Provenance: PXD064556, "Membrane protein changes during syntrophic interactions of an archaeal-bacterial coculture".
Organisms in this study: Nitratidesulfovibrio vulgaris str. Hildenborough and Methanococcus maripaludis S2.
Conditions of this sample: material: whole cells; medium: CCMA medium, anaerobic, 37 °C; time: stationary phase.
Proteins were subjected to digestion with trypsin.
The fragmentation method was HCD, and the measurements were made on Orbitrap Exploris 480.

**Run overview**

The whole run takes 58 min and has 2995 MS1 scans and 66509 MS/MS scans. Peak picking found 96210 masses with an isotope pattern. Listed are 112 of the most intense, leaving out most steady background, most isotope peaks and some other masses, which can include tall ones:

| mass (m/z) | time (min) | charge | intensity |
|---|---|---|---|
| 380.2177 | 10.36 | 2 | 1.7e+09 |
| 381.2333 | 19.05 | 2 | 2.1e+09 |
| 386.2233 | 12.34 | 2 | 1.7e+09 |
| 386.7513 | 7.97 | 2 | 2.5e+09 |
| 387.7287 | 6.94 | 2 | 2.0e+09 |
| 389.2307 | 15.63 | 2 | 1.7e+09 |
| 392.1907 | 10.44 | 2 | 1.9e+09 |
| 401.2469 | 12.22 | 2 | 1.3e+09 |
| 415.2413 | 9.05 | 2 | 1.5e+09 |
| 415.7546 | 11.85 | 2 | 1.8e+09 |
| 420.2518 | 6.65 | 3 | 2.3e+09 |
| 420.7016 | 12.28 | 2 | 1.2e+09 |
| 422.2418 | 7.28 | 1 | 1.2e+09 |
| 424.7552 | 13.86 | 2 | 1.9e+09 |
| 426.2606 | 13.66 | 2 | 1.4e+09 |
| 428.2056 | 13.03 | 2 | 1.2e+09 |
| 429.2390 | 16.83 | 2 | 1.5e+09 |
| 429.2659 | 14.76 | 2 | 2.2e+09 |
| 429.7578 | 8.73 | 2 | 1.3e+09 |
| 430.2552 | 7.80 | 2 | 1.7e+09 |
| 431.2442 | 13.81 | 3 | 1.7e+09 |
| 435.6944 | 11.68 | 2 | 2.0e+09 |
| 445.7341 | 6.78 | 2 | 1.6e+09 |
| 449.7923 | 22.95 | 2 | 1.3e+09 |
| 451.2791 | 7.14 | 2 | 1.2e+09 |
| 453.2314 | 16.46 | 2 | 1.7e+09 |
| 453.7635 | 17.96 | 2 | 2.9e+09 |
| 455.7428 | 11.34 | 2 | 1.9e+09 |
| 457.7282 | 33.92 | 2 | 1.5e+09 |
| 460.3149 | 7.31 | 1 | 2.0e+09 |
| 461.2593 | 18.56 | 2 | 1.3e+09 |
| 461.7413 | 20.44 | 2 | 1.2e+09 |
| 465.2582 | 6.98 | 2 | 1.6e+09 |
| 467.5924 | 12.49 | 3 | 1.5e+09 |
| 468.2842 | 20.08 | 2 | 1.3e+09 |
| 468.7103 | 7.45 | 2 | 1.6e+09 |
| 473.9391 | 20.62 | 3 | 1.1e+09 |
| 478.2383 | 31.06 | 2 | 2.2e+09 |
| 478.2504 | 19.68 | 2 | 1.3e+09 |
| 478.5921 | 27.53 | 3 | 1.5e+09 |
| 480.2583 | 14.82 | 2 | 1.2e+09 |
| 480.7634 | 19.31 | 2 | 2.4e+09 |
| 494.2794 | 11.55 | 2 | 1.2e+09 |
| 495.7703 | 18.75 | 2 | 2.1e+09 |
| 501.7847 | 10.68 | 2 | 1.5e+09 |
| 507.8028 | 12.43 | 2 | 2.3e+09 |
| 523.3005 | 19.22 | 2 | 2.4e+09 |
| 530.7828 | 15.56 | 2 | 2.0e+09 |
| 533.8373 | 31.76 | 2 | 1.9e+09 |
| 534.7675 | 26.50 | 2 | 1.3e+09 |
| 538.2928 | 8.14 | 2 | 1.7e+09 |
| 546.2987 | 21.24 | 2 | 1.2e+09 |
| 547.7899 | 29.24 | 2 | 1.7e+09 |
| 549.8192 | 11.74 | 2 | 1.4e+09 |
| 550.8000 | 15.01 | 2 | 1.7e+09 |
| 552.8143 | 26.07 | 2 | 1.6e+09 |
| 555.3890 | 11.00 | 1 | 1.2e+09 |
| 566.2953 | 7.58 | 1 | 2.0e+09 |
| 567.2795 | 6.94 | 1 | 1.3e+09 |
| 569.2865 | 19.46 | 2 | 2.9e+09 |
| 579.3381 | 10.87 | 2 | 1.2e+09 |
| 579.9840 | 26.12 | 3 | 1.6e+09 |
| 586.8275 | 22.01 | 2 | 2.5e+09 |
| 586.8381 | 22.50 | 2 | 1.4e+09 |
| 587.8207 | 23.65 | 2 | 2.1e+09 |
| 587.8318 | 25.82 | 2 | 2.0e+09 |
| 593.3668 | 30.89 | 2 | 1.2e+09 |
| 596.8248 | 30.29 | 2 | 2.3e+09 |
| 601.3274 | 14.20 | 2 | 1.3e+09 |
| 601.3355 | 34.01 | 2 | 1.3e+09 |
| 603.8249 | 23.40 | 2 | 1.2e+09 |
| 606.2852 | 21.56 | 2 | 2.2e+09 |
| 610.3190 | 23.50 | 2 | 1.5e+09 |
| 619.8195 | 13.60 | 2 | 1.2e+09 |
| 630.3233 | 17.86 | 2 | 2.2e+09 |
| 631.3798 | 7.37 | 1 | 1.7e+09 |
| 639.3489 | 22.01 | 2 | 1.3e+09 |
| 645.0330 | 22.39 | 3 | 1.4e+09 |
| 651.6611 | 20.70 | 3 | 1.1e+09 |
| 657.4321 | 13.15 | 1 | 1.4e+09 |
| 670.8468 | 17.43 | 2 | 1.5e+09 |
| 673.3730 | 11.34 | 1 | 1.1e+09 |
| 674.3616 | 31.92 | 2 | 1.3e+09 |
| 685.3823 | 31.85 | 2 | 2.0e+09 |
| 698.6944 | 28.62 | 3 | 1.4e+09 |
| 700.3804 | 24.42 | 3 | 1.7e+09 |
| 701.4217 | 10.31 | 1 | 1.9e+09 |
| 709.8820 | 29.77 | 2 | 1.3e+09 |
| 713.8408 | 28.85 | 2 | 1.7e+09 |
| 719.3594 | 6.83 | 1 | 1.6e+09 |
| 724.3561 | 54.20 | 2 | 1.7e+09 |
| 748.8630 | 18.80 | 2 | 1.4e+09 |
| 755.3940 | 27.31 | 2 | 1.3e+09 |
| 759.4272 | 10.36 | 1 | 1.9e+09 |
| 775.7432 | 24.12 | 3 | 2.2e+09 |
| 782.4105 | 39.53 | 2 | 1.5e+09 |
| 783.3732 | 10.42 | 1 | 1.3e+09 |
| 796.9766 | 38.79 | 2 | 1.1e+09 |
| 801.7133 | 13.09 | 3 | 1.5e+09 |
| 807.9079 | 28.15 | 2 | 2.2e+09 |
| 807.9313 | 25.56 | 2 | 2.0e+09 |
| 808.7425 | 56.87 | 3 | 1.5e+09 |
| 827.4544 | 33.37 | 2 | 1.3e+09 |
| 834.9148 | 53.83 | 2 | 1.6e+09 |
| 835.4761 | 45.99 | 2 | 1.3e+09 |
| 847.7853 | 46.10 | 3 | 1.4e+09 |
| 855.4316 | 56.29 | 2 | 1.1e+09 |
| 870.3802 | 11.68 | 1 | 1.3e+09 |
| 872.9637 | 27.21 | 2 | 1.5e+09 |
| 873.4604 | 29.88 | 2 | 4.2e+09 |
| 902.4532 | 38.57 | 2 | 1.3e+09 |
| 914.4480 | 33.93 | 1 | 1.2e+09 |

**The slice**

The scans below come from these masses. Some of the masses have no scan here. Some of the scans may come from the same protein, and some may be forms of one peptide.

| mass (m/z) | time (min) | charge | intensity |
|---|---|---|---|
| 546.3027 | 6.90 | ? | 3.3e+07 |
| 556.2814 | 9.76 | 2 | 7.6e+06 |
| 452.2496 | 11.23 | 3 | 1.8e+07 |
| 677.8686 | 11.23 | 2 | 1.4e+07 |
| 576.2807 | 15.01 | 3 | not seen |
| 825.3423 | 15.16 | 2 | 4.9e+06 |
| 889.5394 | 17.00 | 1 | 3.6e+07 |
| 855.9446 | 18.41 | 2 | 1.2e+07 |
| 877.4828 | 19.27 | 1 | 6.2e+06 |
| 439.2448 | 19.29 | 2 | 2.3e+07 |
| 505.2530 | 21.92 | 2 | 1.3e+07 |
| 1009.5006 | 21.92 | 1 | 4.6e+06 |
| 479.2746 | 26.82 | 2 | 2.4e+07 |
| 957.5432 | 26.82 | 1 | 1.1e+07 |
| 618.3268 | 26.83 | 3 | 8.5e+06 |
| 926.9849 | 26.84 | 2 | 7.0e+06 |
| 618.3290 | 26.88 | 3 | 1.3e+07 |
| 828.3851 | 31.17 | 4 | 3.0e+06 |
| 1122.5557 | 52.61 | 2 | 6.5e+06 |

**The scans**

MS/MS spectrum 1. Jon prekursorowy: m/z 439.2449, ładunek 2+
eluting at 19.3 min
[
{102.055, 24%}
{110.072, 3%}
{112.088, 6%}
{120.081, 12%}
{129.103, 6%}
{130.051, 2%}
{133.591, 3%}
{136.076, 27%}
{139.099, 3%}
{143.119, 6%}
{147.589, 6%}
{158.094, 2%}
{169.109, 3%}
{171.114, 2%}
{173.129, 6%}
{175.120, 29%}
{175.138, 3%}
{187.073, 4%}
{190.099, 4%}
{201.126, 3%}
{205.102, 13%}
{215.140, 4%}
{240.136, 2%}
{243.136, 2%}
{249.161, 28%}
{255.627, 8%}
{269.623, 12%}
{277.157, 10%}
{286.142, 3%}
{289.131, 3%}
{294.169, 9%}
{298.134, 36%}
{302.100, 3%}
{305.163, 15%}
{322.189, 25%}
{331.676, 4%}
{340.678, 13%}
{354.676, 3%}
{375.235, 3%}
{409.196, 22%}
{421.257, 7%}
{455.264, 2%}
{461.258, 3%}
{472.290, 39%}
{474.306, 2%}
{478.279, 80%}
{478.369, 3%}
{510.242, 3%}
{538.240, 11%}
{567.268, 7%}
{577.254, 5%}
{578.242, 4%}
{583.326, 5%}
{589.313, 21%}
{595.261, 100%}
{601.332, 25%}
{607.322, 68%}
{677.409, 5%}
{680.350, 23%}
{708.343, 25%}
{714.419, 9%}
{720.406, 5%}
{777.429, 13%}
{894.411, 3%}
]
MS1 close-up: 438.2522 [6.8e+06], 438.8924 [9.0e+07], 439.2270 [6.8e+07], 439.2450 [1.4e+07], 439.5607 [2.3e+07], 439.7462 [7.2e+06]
Peptide call: YLEPSLR - 99%
Source protein: ThiF family protein (DVU_2092, Q72AA5, Nitratidesulfovibrio vulgaris)
Ions assigned: imm E (102.055), imm R-NH3 (112.088), imm Y (136.076), y1-NH3 (158.094), y1 (175.120), a2 (249.161), b2 (277.157), y3 (375.235), y4-NH3 (455.264), y4 (472.290), y5-H2O (583.326), y5 (601.332), y6 (714.419)
Probably mixed in: RHDEGLEGVFR/3 at m/z 438.90, with b2 (294.169), y2 (322.189), b3 (409.196), y3 (421.257), y4 (478.279), b4 (538.240), b5 (595.261), y5 (607.322), b6 (708.343), y6 (720.406), y7 (777.429), b8 (894.411)

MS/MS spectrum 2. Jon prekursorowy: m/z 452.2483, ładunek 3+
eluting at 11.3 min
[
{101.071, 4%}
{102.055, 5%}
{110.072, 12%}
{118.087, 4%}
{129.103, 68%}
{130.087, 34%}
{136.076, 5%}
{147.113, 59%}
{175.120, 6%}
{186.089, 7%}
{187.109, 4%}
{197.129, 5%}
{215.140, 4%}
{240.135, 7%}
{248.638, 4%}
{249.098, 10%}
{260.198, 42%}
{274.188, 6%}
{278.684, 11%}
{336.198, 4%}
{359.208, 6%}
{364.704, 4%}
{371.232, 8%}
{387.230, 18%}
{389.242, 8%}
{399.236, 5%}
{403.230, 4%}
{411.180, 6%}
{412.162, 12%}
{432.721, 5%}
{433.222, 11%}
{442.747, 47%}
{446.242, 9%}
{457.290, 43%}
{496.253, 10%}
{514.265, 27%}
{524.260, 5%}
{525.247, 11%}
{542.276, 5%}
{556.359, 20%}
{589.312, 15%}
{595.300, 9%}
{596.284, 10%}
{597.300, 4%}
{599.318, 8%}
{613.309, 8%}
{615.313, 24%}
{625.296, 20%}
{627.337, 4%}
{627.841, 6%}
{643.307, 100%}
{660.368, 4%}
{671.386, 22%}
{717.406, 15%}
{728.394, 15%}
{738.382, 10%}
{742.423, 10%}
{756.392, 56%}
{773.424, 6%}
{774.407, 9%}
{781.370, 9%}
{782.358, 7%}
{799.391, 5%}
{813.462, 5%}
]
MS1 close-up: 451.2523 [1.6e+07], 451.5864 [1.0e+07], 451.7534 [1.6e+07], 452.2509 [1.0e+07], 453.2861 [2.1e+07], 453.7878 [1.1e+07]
Peptide call: QHYLAADVGRPK - 99%
Source protein: ThiF family protein (DVU_2092, Q72AA5, Nitratidesulfovibrio vulgaris)
Ions assigned: a1 (101.071), imm H (110.072), y1-H2O (129.103), y1-NH3 (130.087), imm Y (136.076), y1 (147.113), b2-NH3 (249.098), y5++ (278.684), y6++ (336.198), b3-H2O (411.180), b3-NH3 (412.162), precursor-H2O+++ (446.242), y4 (457.290), b4-H2O (524.260), b4-NH3 (525.247), b4 (542.276), y5 (556.359), b5-H2O (595.300), b5-NH3 (596.284), b5 (613.309), y6 (671.386), y7 (742.423), b7-H2O (781.370), y8 (813.462)

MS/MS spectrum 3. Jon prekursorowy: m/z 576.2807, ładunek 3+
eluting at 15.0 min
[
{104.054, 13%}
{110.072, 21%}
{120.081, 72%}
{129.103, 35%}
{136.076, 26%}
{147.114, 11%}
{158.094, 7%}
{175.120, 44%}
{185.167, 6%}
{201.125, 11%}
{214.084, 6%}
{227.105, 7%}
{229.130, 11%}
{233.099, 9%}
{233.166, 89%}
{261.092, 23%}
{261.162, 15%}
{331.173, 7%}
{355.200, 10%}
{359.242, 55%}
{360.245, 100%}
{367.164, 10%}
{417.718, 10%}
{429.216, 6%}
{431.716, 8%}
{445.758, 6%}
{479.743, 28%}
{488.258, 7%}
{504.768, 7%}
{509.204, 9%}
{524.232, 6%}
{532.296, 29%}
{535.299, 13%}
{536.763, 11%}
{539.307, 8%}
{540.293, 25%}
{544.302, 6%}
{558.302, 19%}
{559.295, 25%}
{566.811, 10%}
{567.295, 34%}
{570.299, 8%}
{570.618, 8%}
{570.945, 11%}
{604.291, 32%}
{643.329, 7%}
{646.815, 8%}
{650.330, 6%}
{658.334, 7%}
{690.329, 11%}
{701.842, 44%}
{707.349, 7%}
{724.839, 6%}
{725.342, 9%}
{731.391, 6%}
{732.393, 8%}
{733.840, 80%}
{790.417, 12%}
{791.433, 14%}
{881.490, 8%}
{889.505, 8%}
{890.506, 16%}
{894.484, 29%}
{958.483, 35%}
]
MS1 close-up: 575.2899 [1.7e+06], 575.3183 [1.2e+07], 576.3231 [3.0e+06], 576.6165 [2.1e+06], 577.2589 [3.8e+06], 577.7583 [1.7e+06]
Peptide call: none found

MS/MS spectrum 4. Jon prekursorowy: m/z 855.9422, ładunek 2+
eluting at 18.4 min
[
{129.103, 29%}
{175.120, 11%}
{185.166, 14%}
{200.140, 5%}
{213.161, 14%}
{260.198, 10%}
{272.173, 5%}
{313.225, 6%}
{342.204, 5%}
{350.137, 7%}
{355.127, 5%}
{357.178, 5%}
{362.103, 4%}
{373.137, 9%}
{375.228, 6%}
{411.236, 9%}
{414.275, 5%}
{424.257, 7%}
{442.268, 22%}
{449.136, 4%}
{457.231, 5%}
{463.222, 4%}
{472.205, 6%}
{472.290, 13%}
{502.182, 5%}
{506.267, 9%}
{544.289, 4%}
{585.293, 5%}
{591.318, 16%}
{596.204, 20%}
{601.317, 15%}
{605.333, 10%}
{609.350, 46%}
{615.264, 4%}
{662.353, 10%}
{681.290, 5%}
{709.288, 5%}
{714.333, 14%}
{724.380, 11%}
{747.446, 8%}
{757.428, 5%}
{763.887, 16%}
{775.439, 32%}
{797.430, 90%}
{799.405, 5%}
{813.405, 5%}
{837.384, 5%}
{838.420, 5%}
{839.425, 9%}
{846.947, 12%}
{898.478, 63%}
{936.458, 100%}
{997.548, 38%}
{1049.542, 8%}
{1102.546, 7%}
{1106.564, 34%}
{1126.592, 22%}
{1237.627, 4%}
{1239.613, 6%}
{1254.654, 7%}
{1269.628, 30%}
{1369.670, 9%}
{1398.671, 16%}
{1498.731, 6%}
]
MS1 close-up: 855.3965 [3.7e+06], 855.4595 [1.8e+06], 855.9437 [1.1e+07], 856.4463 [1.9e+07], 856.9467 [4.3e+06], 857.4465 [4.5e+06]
Peptide call: not identified
Some peaks fit a peptide that may have been co-isolated: LAKEYGIPDDHPSLR/2 at m/z 855.95, with y1 (175.120), b3 (313.225), b4 (442.268), y4 (472.290), b5 (605.333), y5 (609.350), b6 (662.353), b7 (775.439), y8 (936.458), y9 (1049.542), b10 (1102.546), y10 (1106.564), y11 (1269.628), y12 (1398.671)

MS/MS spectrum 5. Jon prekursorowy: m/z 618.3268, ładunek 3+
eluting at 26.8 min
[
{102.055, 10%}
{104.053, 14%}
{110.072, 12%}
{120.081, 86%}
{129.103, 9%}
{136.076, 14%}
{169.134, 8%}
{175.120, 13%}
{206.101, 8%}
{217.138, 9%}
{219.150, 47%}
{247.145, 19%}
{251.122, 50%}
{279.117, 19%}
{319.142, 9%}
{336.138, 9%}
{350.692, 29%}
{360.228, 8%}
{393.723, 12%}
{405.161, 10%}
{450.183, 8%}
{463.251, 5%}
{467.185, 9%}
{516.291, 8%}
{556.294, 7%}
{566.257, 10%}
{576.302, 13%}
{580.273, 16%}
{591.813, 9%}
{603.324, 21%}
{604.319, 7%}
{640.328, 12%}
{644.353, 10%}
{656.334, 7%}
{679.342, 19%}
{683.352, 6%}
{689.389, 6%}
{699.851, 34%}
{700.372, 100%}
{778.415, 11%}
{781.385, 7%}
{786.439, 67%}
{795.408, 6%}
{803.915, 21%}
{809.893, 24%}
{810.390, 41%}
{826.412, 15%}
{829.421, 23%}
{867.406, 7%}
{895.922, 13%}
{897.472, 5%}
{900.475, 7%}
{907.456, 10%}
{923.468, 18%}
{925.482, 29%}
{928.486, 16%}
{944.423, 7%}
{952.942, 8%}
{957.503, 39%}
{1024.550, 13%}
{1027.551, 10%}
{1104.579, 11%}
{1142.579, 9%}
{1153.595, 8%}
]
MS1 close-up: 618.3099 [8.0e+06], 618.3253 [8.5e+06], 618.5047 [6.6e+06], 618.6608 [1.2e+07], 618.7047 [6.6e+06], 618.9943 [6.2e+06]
Peptide call: FVLVDHDVVEPSNLNR - 99%
Source protein: ThiF family protein (DVU_2092, Q72AA5, Nitratidesulfovibrio vulgaris)
Ions assigned: imm E (102.055), imm H (110.072), imm F (120.081), y1 (175.120), a2 (219.150), b2 (247.145), y6++ (350.692), b3 (360.228), y4 (516.291), y5 (603.324), y11++ (640.328), y6-NH3 (683.352), y6 (700.372), y14-NH3++ (795.408), y14++ (803.915), b7 (826.412), y7 (829.421), b8 (925.482), y8 (928.486), b9 (1024.550), y9 (1027.551), y10 (1142.579), b10 (1153.595)
Probably mixed in: MFGNPLSENVK/2 at m/z 618.31, with b2 (279.117), b3 (336.138), b4 (450.183), y5 (576.302), y6 (689.389), y7 (786.439), y9 (957.503), y10 (1104.579)

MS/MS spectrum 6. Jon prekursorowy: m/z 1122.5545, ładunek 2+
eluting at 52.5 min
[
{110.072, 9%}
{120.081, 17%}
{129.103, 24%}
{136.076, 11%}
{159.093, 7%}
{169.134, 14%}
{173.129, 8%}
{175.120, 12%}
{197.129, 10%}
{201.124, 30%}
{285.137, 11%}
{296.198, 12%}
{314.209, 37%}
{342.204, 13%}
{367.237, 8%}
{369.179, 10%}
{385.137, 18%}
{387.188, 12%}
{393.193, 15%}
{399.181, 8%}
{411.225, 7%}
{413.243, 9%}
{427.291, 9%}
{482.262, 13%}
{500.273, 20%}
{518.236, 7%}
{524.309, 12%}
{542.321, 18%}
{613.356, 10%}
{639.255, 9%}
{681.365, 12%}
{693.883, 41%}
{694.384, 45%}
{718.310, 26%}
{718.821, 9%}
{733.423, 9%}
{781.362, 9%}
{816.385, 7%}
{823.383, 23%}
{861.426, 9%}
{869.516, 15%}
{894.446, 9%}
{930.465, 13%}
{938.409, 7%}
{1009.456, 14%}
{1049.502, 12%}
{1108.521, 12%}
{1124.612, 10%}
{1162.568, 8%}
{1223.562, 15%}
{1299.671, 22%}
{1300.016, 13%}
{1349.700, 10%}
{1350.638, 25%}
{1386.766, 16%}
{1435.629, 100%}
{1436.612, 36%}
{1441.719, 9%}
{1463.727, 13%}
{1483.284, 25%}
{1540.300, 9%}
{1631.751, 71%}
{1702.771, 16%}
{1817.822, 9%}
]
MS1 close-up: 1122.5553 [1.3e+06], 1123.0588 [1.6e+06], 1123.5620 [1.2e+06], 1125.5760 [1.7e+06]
Peptide call: SLILDAPVPDDVADALMDSMR - 99%
Source protein: Phosphoenolpyruvate synthase (DVU_3237, Q725J3, Nitratidesulfovibrio vulgaris)
Ions assigned: internal-PV-CO (169.134), a2 (173.129), y1 (175.120), internal-PV (197.129), b2 (201.124), b3-H2O (296.198), b3 (314.209), internal-ILD (342.204), y3 (393.193), internal-ILDA (413.243), b4 (427.291), b5-H2O (524.309), b5 (542.321), b6 (613.356), y5 (639.255), y13++ (718.310), y15++ (816.385), y7 (823.383), y8 (938.409), y9 (1009.456), y10 (1108.521), y11 (1223.562), y13 (1435.629), y15 (1631.751), y16 (1702.771), y17 (1817.822)

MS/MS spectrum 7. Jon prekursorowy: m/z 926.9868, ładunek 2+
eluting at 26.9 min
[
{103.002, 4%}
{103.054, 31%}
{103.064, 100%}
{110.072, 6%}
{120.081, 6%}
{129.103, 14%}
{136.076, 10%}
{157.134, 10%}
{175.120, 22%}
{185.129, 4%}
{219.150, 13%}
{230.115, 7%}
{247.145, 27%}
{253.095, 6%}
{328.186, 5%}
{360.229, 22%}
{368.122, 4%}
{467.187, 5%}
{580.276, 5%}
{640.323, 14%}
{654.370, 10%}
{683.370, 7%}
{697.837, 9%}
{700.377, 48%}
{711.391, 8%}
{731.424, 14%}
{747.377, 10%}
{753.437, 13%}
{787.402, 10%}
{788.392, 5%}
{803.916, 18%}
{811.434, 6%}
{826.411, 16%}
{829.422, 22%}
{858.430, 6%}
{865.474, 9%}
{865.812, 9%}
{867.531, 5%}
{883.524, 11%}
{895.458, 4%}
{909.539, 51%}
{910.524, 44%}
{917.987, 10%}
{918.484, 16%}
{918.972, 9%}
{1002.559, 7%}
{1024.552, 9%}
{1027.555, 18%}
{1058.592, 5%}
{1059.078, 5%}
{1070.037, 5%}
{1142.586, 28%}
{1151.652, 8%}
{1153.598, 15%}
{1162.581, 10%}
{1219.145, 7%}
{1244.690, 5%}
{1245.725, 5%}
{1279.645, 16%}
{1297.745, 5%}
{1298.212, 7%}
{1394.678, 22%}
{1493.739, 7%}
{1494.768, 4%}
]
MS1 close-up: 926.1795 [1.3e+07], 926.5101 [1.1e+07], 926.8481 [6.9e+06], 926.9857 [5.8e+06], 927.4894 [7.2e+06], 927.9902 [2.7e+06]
The same neutral mass as scan 5, at another charge and at about the same time. The peaks in common include scan 5's b10, y1, y6, y7, y9, y10, y11++ and y14++.
Peptide call: FVLVDHDVVEPSNLNR - 99%
Source protein: ThiF family protein (DVU_2092, Q72AA5, Nitratidesulfovibrio vulgaris)
Ions assigned: imm H (110.072), imm F (120.081), y1 (175.120), a2 (219.150), b2 (247.145), internal-DH (253.095), internal-LVD (328.186), b3 (360.229), internal-DHD (368.122), internal-VDHD (467.187), y11++ (640.323), y12++ (697.837), y6 (700.377), b6 (711.391), y13++ (747.377), y14++ (803.916), b7 (826.411), y7 (829.422), precursor-H2O++ (917.987), precursor-H2O++ isotope (918.484), b9 (1024.552), y9 (1027.555), y10 (1142.586), b10 (1153.598), y11 (1279.645), y12 (1394.678), y13 (1493.739)

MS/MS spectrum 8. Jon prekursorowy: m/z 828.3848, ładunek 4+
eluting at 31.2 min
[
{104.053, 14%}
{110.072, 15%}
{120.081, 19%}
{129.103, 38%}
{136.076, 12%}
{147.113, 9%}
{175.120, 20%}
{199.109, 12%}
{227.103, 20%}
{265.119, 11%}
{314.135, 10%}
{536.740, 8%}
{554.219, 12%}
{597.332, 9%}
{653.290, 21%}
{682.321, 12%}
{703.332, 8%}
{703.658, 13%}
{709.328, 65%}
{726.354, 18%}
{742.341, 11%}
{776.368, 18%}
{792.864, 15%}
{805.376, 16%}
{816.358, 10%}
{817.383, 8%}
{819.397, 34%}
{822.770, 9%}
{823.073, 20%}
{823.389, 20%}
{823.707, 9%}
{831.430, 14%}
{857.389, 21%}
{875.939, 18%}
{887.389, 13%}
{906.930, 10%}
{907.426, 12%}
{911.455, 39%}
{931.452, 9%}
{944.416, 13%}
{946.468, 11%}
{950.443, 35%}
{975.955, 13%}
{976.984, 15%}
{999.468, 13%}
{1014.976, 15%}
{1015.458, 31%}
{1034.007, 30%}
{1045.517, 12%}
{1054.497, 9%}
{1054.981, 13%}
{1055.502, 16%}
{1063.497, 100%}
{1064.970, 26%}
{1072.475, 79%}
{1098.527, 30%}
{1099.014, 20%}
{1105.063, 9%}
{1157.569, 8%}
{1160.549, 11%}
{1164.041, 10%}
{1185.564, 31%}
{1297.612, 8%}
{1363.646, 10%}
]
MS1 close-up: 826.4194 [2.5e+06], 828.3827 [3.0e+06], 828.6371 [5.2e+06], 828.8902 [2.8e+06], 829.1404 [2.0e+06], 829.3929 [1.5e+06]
Peptide call: DDSVHVYAGAGLPESVETGEHDVDAYHVWR - 99%
Source protein: Phosphoenolpyruvate synthase (DVU_3237, Q725J3, Nitratidesulfovibrio vulgaris)
Ions assigned: imm H (110.072), imm Y (136.076), y1 (175.120), internal-PE-CO (199.109), internal-PE (227.103), internal-PES (314.135), b11++ (536.740), b5 (554.219), y4 (597.332), b6 (653.290), y18+++ (709.328), y12++ (742.341), y13++ (792.864), b7 (816.358), y6 (831.430), y14++ (857.389), b8 (887.389), y15++ (906.930), y15++ isotope (907.426), b9 (944.416), y7 (946.468), y16++ (950.443), y17++ (1014.976), b10 (1015.458), y8 (1045.517), y18-H2O++ (1054.497), y18-NH3++ (1054.981), y18++ (1063.497), b11 (1072.475), a12 (1157.569), y9 (1160.549), b12 (1185.564), y10 (1297.612)

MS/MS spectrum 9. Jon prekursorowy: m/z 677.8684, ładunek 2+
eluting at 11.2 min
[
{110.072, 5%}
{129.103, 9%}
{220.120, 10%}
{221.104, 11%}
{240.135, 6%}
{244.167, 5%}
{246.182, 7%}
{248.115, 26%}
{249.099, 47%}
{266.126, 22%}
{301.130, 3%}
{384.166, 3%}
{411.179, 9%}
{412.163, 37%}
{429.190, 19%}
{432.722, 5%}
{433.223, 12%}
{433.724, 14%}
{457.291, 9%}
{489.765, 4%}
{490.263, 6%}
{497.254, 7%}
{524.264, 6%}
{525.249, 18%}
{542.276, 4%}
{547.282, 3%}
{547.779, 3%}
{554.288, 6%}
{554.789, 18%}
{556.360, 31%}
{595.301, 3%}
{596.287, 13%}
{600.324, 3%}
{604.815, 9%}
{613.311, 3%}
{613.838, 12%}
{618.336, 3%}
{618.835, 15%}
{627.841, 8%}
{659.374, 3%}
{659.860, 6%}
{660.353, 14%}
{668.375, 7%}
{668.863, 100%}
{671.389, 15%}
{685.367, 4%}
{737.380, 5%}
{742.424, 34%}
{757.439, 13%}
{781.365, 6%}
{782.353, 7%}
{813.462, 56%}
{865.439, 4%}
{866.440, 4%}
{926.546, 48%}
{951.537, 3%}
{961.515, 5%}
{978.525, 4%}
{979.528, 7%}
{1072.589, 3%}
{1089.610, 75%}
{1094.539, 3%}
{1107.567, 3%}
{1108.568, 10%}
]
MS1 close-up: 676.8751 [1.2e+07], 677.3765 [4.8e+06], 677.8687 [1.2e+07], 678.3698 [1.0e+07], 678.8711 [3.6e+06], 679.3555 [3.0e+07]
Same neutral mass as scan 2, at another charge and at about the same time. Shared peaks include scan 2's b4, b5, y4, y5, y6, y7 and y8.
Peptide call: QHYLAADVGRPK - 99%
Source protein: ThiF family protein (DVU_2092, Q72AA5, Nitratidesulfovibrio vulgaris)
Ions assigned: imm H (110.072), y1-H2O (129.103), y2 (244.167), b2-H2O (248.115), b2-NH3 (249.099), b2 (266.126), internal-HY (301.130), b3-H2O (411.179), b3-NH3 (412.163), b3 (429.190), y4 (457.291), b4-H2O (524.264), b4-NH3 (525.249), b4 (542.276), b10-H2O++ (547.282), b10-NH3++ (547.779), y5 (556.360), b5-H2O (595.301), b5-NH3 (596.287), b11++ (604.815), b5 (613.311), y11++ (613.838), precursor-H2O++ (668.863), y6 (671.389), y7 (742.424), b7-H2O (781.365), b7-NH3 (782.353), y8 (813.462), y9 (926.546), y10-NH3 (1072.589), y10 (1089.610), b10-NH3 (1094.539)

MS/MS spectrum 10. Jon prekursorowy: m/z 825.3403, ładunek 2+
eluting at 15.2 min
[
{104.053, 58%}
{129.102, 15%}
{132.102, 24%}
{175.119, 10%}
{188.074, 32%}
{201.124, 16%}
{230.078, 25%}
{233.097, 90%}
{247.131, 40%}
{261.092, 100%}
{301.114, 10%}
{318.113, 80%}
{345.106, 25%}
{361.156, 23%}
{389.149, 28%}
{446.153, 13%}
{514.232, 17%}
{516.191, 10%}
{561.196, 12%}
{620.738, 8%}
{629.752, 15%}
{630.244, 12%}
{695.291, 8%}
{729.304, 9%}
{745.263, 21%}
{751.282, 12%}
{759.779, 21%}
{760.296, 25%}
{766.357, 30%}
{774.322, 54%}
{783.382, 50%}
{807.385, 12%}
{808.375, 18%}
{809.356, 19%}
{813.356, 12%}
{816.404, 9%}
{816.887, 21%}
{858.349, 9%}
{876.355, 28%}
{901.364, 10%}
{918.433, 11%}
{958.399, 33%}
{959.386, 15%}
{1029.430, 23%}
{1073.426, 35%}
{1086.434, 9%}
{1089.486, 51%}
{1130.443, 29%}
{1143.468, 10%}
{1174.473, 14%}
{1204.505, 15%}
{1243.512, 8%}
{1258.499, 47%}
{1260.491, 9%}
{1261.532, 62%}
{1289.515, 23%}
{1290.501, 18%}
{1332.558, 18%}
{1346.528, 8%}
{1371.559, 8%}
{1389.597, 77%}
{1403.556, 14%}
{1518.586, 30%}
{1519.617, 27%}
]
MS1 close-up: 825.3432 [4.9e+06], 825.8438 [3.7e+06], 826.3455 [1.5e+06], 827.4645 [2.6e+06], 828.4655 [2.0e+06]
Peptide call: MEGAGDGRPSDTDGGDI - 99%
Source protein: Phosphoenolpyruvate synthase (DVU_3237, Q725J3, Nitratidesulfovibrio vulgaris)
Ions assigned: imm M (104.053), y1 (132.102), internal-GDG (230.078), a2 (233.097), y2 (247.131), b2 (261.092), internal-GAGD (301.114), b3 (318.113), internal-DGGD (345.106), a4 (361.156), b4 (389.149), internal-PSDTD (516.191), b6 (561.196), y15++ (695.291), b16-NH3++ (751.282), b16++ (759.779), b8 (774.322), y9-H2O (858.349), y9 (876.355), b10 (958.399), b11 (1073.426), y11 (1089.486), b12 (1174.473), y12 (1204.505), y13-H2O (1243.512), y13 (1261.532), b13 (1289.515), y14 (1332.558), b14 (1346.528), y15-H2O (1371.559), y15 (1389.597), b15 (1403.556), b16 (1518.586)

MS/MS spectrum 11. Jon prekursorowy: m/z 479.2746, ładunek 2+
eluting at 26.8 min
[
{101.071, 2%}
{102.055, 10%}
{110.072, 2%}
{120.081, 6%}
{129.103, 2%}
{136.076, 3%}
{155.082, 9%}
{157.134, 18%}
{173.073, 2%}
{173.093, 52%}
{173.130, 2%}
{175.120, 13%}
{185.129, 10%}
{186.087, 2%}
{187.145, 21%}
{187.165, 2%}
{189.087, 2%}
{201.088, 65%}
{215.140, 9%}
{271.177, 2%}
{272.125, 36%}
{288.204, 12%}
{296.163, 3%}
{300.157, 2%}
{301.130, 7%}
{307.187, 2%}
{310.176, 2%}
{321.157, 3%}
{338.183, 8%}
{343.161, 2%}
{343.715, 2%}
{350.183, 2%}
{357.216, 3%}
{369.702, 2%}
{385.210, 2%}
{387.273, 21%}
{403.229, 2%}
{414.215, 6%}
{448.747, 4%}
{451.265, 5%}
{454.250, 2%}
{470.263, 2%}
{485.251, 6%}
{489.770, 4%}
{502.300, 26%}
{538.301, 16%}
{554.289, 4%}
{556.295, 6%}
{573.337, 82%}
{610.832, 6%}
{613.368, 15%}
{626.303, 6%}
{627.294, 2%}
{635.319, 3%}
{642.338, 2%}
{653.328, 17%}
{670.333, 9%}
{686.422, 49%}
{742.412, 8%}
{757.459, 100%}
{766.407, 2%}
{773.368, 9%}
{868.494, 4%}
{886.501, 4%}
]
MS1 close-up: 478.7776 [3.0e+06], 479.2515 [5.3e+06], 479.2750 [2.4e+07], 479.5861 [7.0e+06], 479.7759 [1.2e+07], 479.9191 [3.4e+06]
Peptide call: AEALADVLR - 99%
Source protein: ThiF family protein (DVU_2092, Q72AA5, Nitratidesulfovibrio vulgaris)
Ions assigned: imm E (102.055), internal-AL-CO (157.134), a2 (173.093), y1 (175.120), internal-AL (185.129), b2 (201.088), y2-NH3 (271.177), b3 (272.125), y2 (288.204), internal-LAD (300.157), y6++ (343.715), a4 (357.216), b4 (385.210), y3 (387.273), precursor-H2O++ (470.263), y4 (502.300), y5 (573.337), y6 (686.422), y7 (757.459), y8-H2O (868.494), y8 (886.501)
Probably mixed in: YHLAANLDSIYR/3 at m/z 479.25, with b2 (301.130), y2 (338.183), b3 (414.215), y3 (451.265), b4 (485.251), y4 (538.301), y5 (653.328), b6 (670.333), y6 (766.407)

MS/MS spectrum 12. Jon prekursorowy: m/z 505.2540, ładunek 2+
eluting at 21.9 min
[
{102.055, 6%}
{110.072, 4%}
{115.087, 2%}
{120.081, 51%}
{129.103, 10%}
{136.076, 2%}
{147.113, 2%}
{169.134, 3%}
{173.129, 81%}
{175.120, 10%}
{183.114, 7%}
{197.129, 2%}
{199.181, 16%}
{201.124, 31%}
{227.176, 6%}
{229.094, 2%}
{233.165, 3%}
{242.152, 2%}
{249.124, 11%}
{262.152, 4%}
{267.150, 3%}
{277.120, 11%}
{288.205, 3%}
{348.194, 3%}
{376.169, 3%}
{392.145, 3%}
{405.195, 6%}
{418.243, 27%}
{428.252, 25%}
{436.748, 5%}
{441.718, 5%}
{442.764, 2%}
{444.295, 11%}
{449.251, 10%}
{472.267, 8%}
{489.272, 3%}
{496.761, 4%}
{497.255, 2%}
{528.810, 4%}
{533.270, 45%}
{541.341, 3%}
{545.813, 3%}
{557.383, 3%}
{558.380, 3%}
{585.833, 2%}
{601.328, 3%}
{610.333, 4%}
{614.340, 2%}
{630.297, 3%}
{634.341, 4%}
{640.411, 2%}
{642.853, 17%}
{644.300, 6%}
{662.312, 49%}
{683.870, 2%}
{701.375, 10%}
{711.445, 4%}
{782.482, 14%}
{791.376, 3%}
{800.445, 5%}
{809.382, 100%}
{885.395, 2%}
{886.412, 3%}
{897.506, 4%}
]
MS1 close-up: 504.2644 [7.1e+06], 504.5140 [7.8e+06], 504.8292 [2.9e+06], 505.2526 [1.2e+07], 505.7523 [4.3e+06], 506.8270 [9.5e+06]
Peptide call: SLFEDGVSR - 99%
Source protein: ThiF family protein (DVU_2092, Q72AA5, Nitratidesulfovibrio vulgaris)
Ions assigned: imm E (102.055), imm F (120.081), a2 (173.129), y1 (175.120), b2-H2O (183.114), b2 (201.124), internal-FE-CO (249.124), y2 (262.152), internal-FE (277.120), b3 (348.194), internal-FED (392.145), y7++ (405.195), y4 (418.243), y5 (533.270), y6-H2O (644.300), y6 (662.312), y7-H2O (791.376), y7 (809.382)

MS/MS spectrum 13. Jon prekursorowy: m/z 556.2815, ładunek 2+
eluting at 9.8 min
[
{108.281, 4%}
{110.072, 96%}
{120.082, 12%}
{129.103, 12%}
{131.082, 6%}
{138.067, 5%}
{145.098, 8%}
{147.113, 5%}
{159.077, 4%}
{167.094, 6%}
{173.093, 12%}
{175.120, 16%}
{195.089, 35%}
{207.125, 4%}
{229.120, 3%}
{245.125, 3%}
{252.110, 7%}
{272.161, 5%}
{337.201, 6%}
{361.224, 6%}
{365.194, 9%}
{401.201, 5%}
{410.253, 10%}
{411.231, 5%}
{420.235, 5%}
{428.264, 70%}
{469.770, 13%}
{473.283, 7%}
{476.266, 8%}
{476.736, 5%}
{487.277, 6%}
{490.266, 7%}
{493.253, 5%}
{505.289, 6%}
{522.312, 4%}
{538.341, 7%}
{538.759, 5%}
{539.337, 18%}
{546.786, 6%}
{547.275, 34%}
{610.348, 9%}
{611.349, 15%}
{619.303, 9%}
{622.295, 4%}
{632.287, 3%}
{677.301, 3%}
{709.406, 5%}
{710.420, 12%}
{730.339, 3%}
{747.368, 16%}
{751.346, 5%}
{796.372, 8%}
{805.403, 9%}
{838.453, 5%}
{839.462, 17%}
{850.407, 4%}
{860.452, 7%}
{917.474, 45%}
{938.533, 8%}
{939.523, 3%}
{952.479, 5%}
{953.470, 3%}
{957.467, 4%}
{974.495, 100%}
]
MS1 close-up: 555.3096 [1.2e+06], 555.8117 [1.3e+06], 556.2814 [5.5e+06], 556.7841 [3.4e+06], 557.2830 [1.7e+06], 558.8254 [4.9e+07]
Peptide call: HGGLQEEVSR - 99%
Source protein: Phosphoenolpyruvate synthase (DVU_3237, Q725J3, Nitratidesulfovibrio vulgaris)
Ions assigned: imm H (110.072), a2 (167.094), y1 (175.120), b2 (195.089), internal-EV (229.120), y2-NH3 (245.125), b3 (252.110), a4 (337.201), y3 (361.224), b4 (365.194), y4 (490.266), b5 (493.253), precursor-H2O++ (547.275), y5 (619.303), b6 (622.295), y6-NH3 (730.339), y6 (747.368), b7 (751.346), b8 (850.407), y7 (860.452), y8 (917.474), y9-NH3 (957.467), y9 (974.495)
Probably mixed in: TAVEVHAQVR/2 at m/z 555.31, with b2 (173.093), b3 (272.161), y4 (473.283), y5 (610.348), y7 (838.453)

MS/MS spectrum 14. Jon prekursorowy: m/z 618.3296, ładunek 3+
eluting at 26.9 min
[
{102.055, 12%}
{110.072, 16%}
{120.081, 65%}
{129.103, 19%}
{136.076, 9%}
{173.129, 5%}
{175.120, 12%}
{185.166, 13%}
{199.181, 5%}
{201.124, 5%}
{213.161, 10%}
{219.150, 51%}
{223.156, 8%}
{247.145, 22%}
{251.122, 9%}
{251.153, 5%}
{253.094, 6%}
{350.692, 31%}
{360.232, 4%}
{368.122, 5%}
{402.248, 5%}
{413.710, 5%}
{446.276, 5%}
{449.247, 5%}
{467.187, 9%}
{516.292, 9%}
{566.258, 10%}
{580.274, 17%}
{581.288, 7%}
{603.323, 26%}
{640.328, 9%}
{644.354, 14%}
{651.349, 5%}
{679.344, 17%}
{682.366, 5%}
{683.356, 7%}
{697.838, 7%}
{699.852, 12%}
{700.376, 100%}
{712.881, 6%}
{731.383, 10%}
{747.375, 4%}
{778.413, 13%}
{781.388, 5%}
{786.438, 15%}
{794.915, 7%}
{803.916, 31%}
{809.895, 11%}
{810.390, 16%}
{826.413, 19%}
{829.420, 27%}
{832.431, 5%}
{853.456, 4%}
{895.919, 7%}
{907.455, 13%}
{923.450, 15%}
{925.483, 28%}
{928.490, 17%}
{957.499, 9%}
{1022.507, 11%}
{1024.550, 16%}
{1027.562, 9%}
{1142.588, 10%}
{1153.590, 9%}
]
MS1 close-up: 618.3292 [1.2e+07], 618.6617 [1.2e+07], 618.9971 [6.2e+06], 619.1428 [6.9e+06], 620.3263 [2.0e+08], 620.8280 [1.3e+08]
The same neutral mass as scan 7, in a different charge state and at about the same time. Shared peaks include scan 7's y6, y7, y9, y10, y11++, y12++, y13++ and y14++.
Peptide call: FVLVDHDVVEPSNLNR - 99%
Source protein: ThiF family protein (DVU_2092, Q72AA5, Nitratidesulfovibrio vulgaris)
Ions assigned: imm E (102.055), imm H (110.072), imm F (120.081), y1 (175.120), internal-VL-CO (185.166), internal-VL (213.161), a2 (219.150), b2 (247.145), internal-DH (253.094), y6++ (350.692), b3 (360.232), internal-DHD (368.122), y3 (402.248), b7++ (413.710), y4 (516.292), y5 (603.323), y11++ (640.328), y6-H2O (682.366), y6-NH3 (683.356), y12++ (697.838), y6 (700.376), y13++ (747.375), y14-H2O++ (794.915), y14++ (803.916), b7 (826.413), y7 (829.420), y15++ (853.456), b8 (925.483), y8 (928.490), b9 (1024.550), y9 (1027.562), y10 (1142.588), b10 (1153.590)

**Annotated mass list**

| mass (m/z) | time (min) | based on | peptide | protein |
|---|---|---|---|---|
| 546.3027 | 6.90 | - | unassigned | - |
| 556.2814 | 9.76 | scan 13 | HGGLQEEVSR | Phosphoenolpyruvate synthase (Q725J3) |
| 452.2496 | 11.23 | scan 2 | QHYLAADVGRPK | ThiF family protein (Q72AA5) |
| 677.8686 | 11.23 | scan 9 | QHYLAADVGRPK | ThiF family protein (Q72AA5) |
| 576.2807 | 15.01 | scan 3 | unassigned | - |
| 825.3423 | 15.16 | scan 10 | MEGAGDGRPSDTDGGDI | Phosphoenolpyruvate synthase (Q725J3) |
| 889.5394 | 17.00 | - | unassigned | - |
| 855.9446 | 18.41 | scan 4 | unassigned | - |
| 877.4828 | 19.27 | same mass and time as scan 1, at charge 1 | YLEPSLR | ThiF family protein (Q72AA5) |
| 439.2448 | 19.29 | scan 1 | YLEPSLR | ThiF family protein (Q72AA5) |
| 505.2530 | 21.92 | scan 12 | SLFEDGVSR | ThiF family protein (Q72AA5) |
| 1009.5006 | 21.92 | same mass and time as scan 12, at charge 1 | SLFEDGVSR | ThiF family protein (Q72AA5) |
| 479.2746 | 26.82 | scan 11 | AEALADVLR | ThiF family protein (Q72AA5) |
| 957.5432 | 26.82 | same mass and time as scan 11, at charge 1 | AEALADVLR | ThiF family protein (Q72AA5) |
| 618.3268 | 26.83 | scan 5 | FVLVDHDVVEPSNLNR | ThiF family protein (Q72AA5) |
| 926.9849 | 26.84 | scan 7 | FVLVDHDVVEPSNLNR | ThiF family protein (Q72AA5) |
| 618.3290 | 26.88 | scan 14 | FVLVDHDVVEPSNLNR | ThiF family protein (Q72AA5) |
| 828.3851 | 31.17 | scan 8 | DDSVHVYAGAGLPESVETGEHDVDAYHVWR | Phosphoenolpyruvate synthase (Q725J3) |
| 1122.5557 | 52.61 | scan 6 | SLILDAPVPDDVADALMDSMR | Phosphoenolpyruvate synthase (Q725J3) |

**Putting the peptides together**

- Scans 1, 2, 5, 7, 9, 11, 12 and 14: 5 peptides of ThiF family protein (DVU_2092, Q72AA5, Nitratidesulfovibrio vulgaris). These scans cover residues 7-22 and 54-90 of its 213 residues.
- Scans 6, 8, 10 and 13: 4 peptides of Phosphoenolpyruvate synthase (DVU_3237, Q725J3, Nitratidesulfovibrio vulgaris). These scans cover residues 55-64, 86-106, 237-266 and 757-773 of its 773 residues.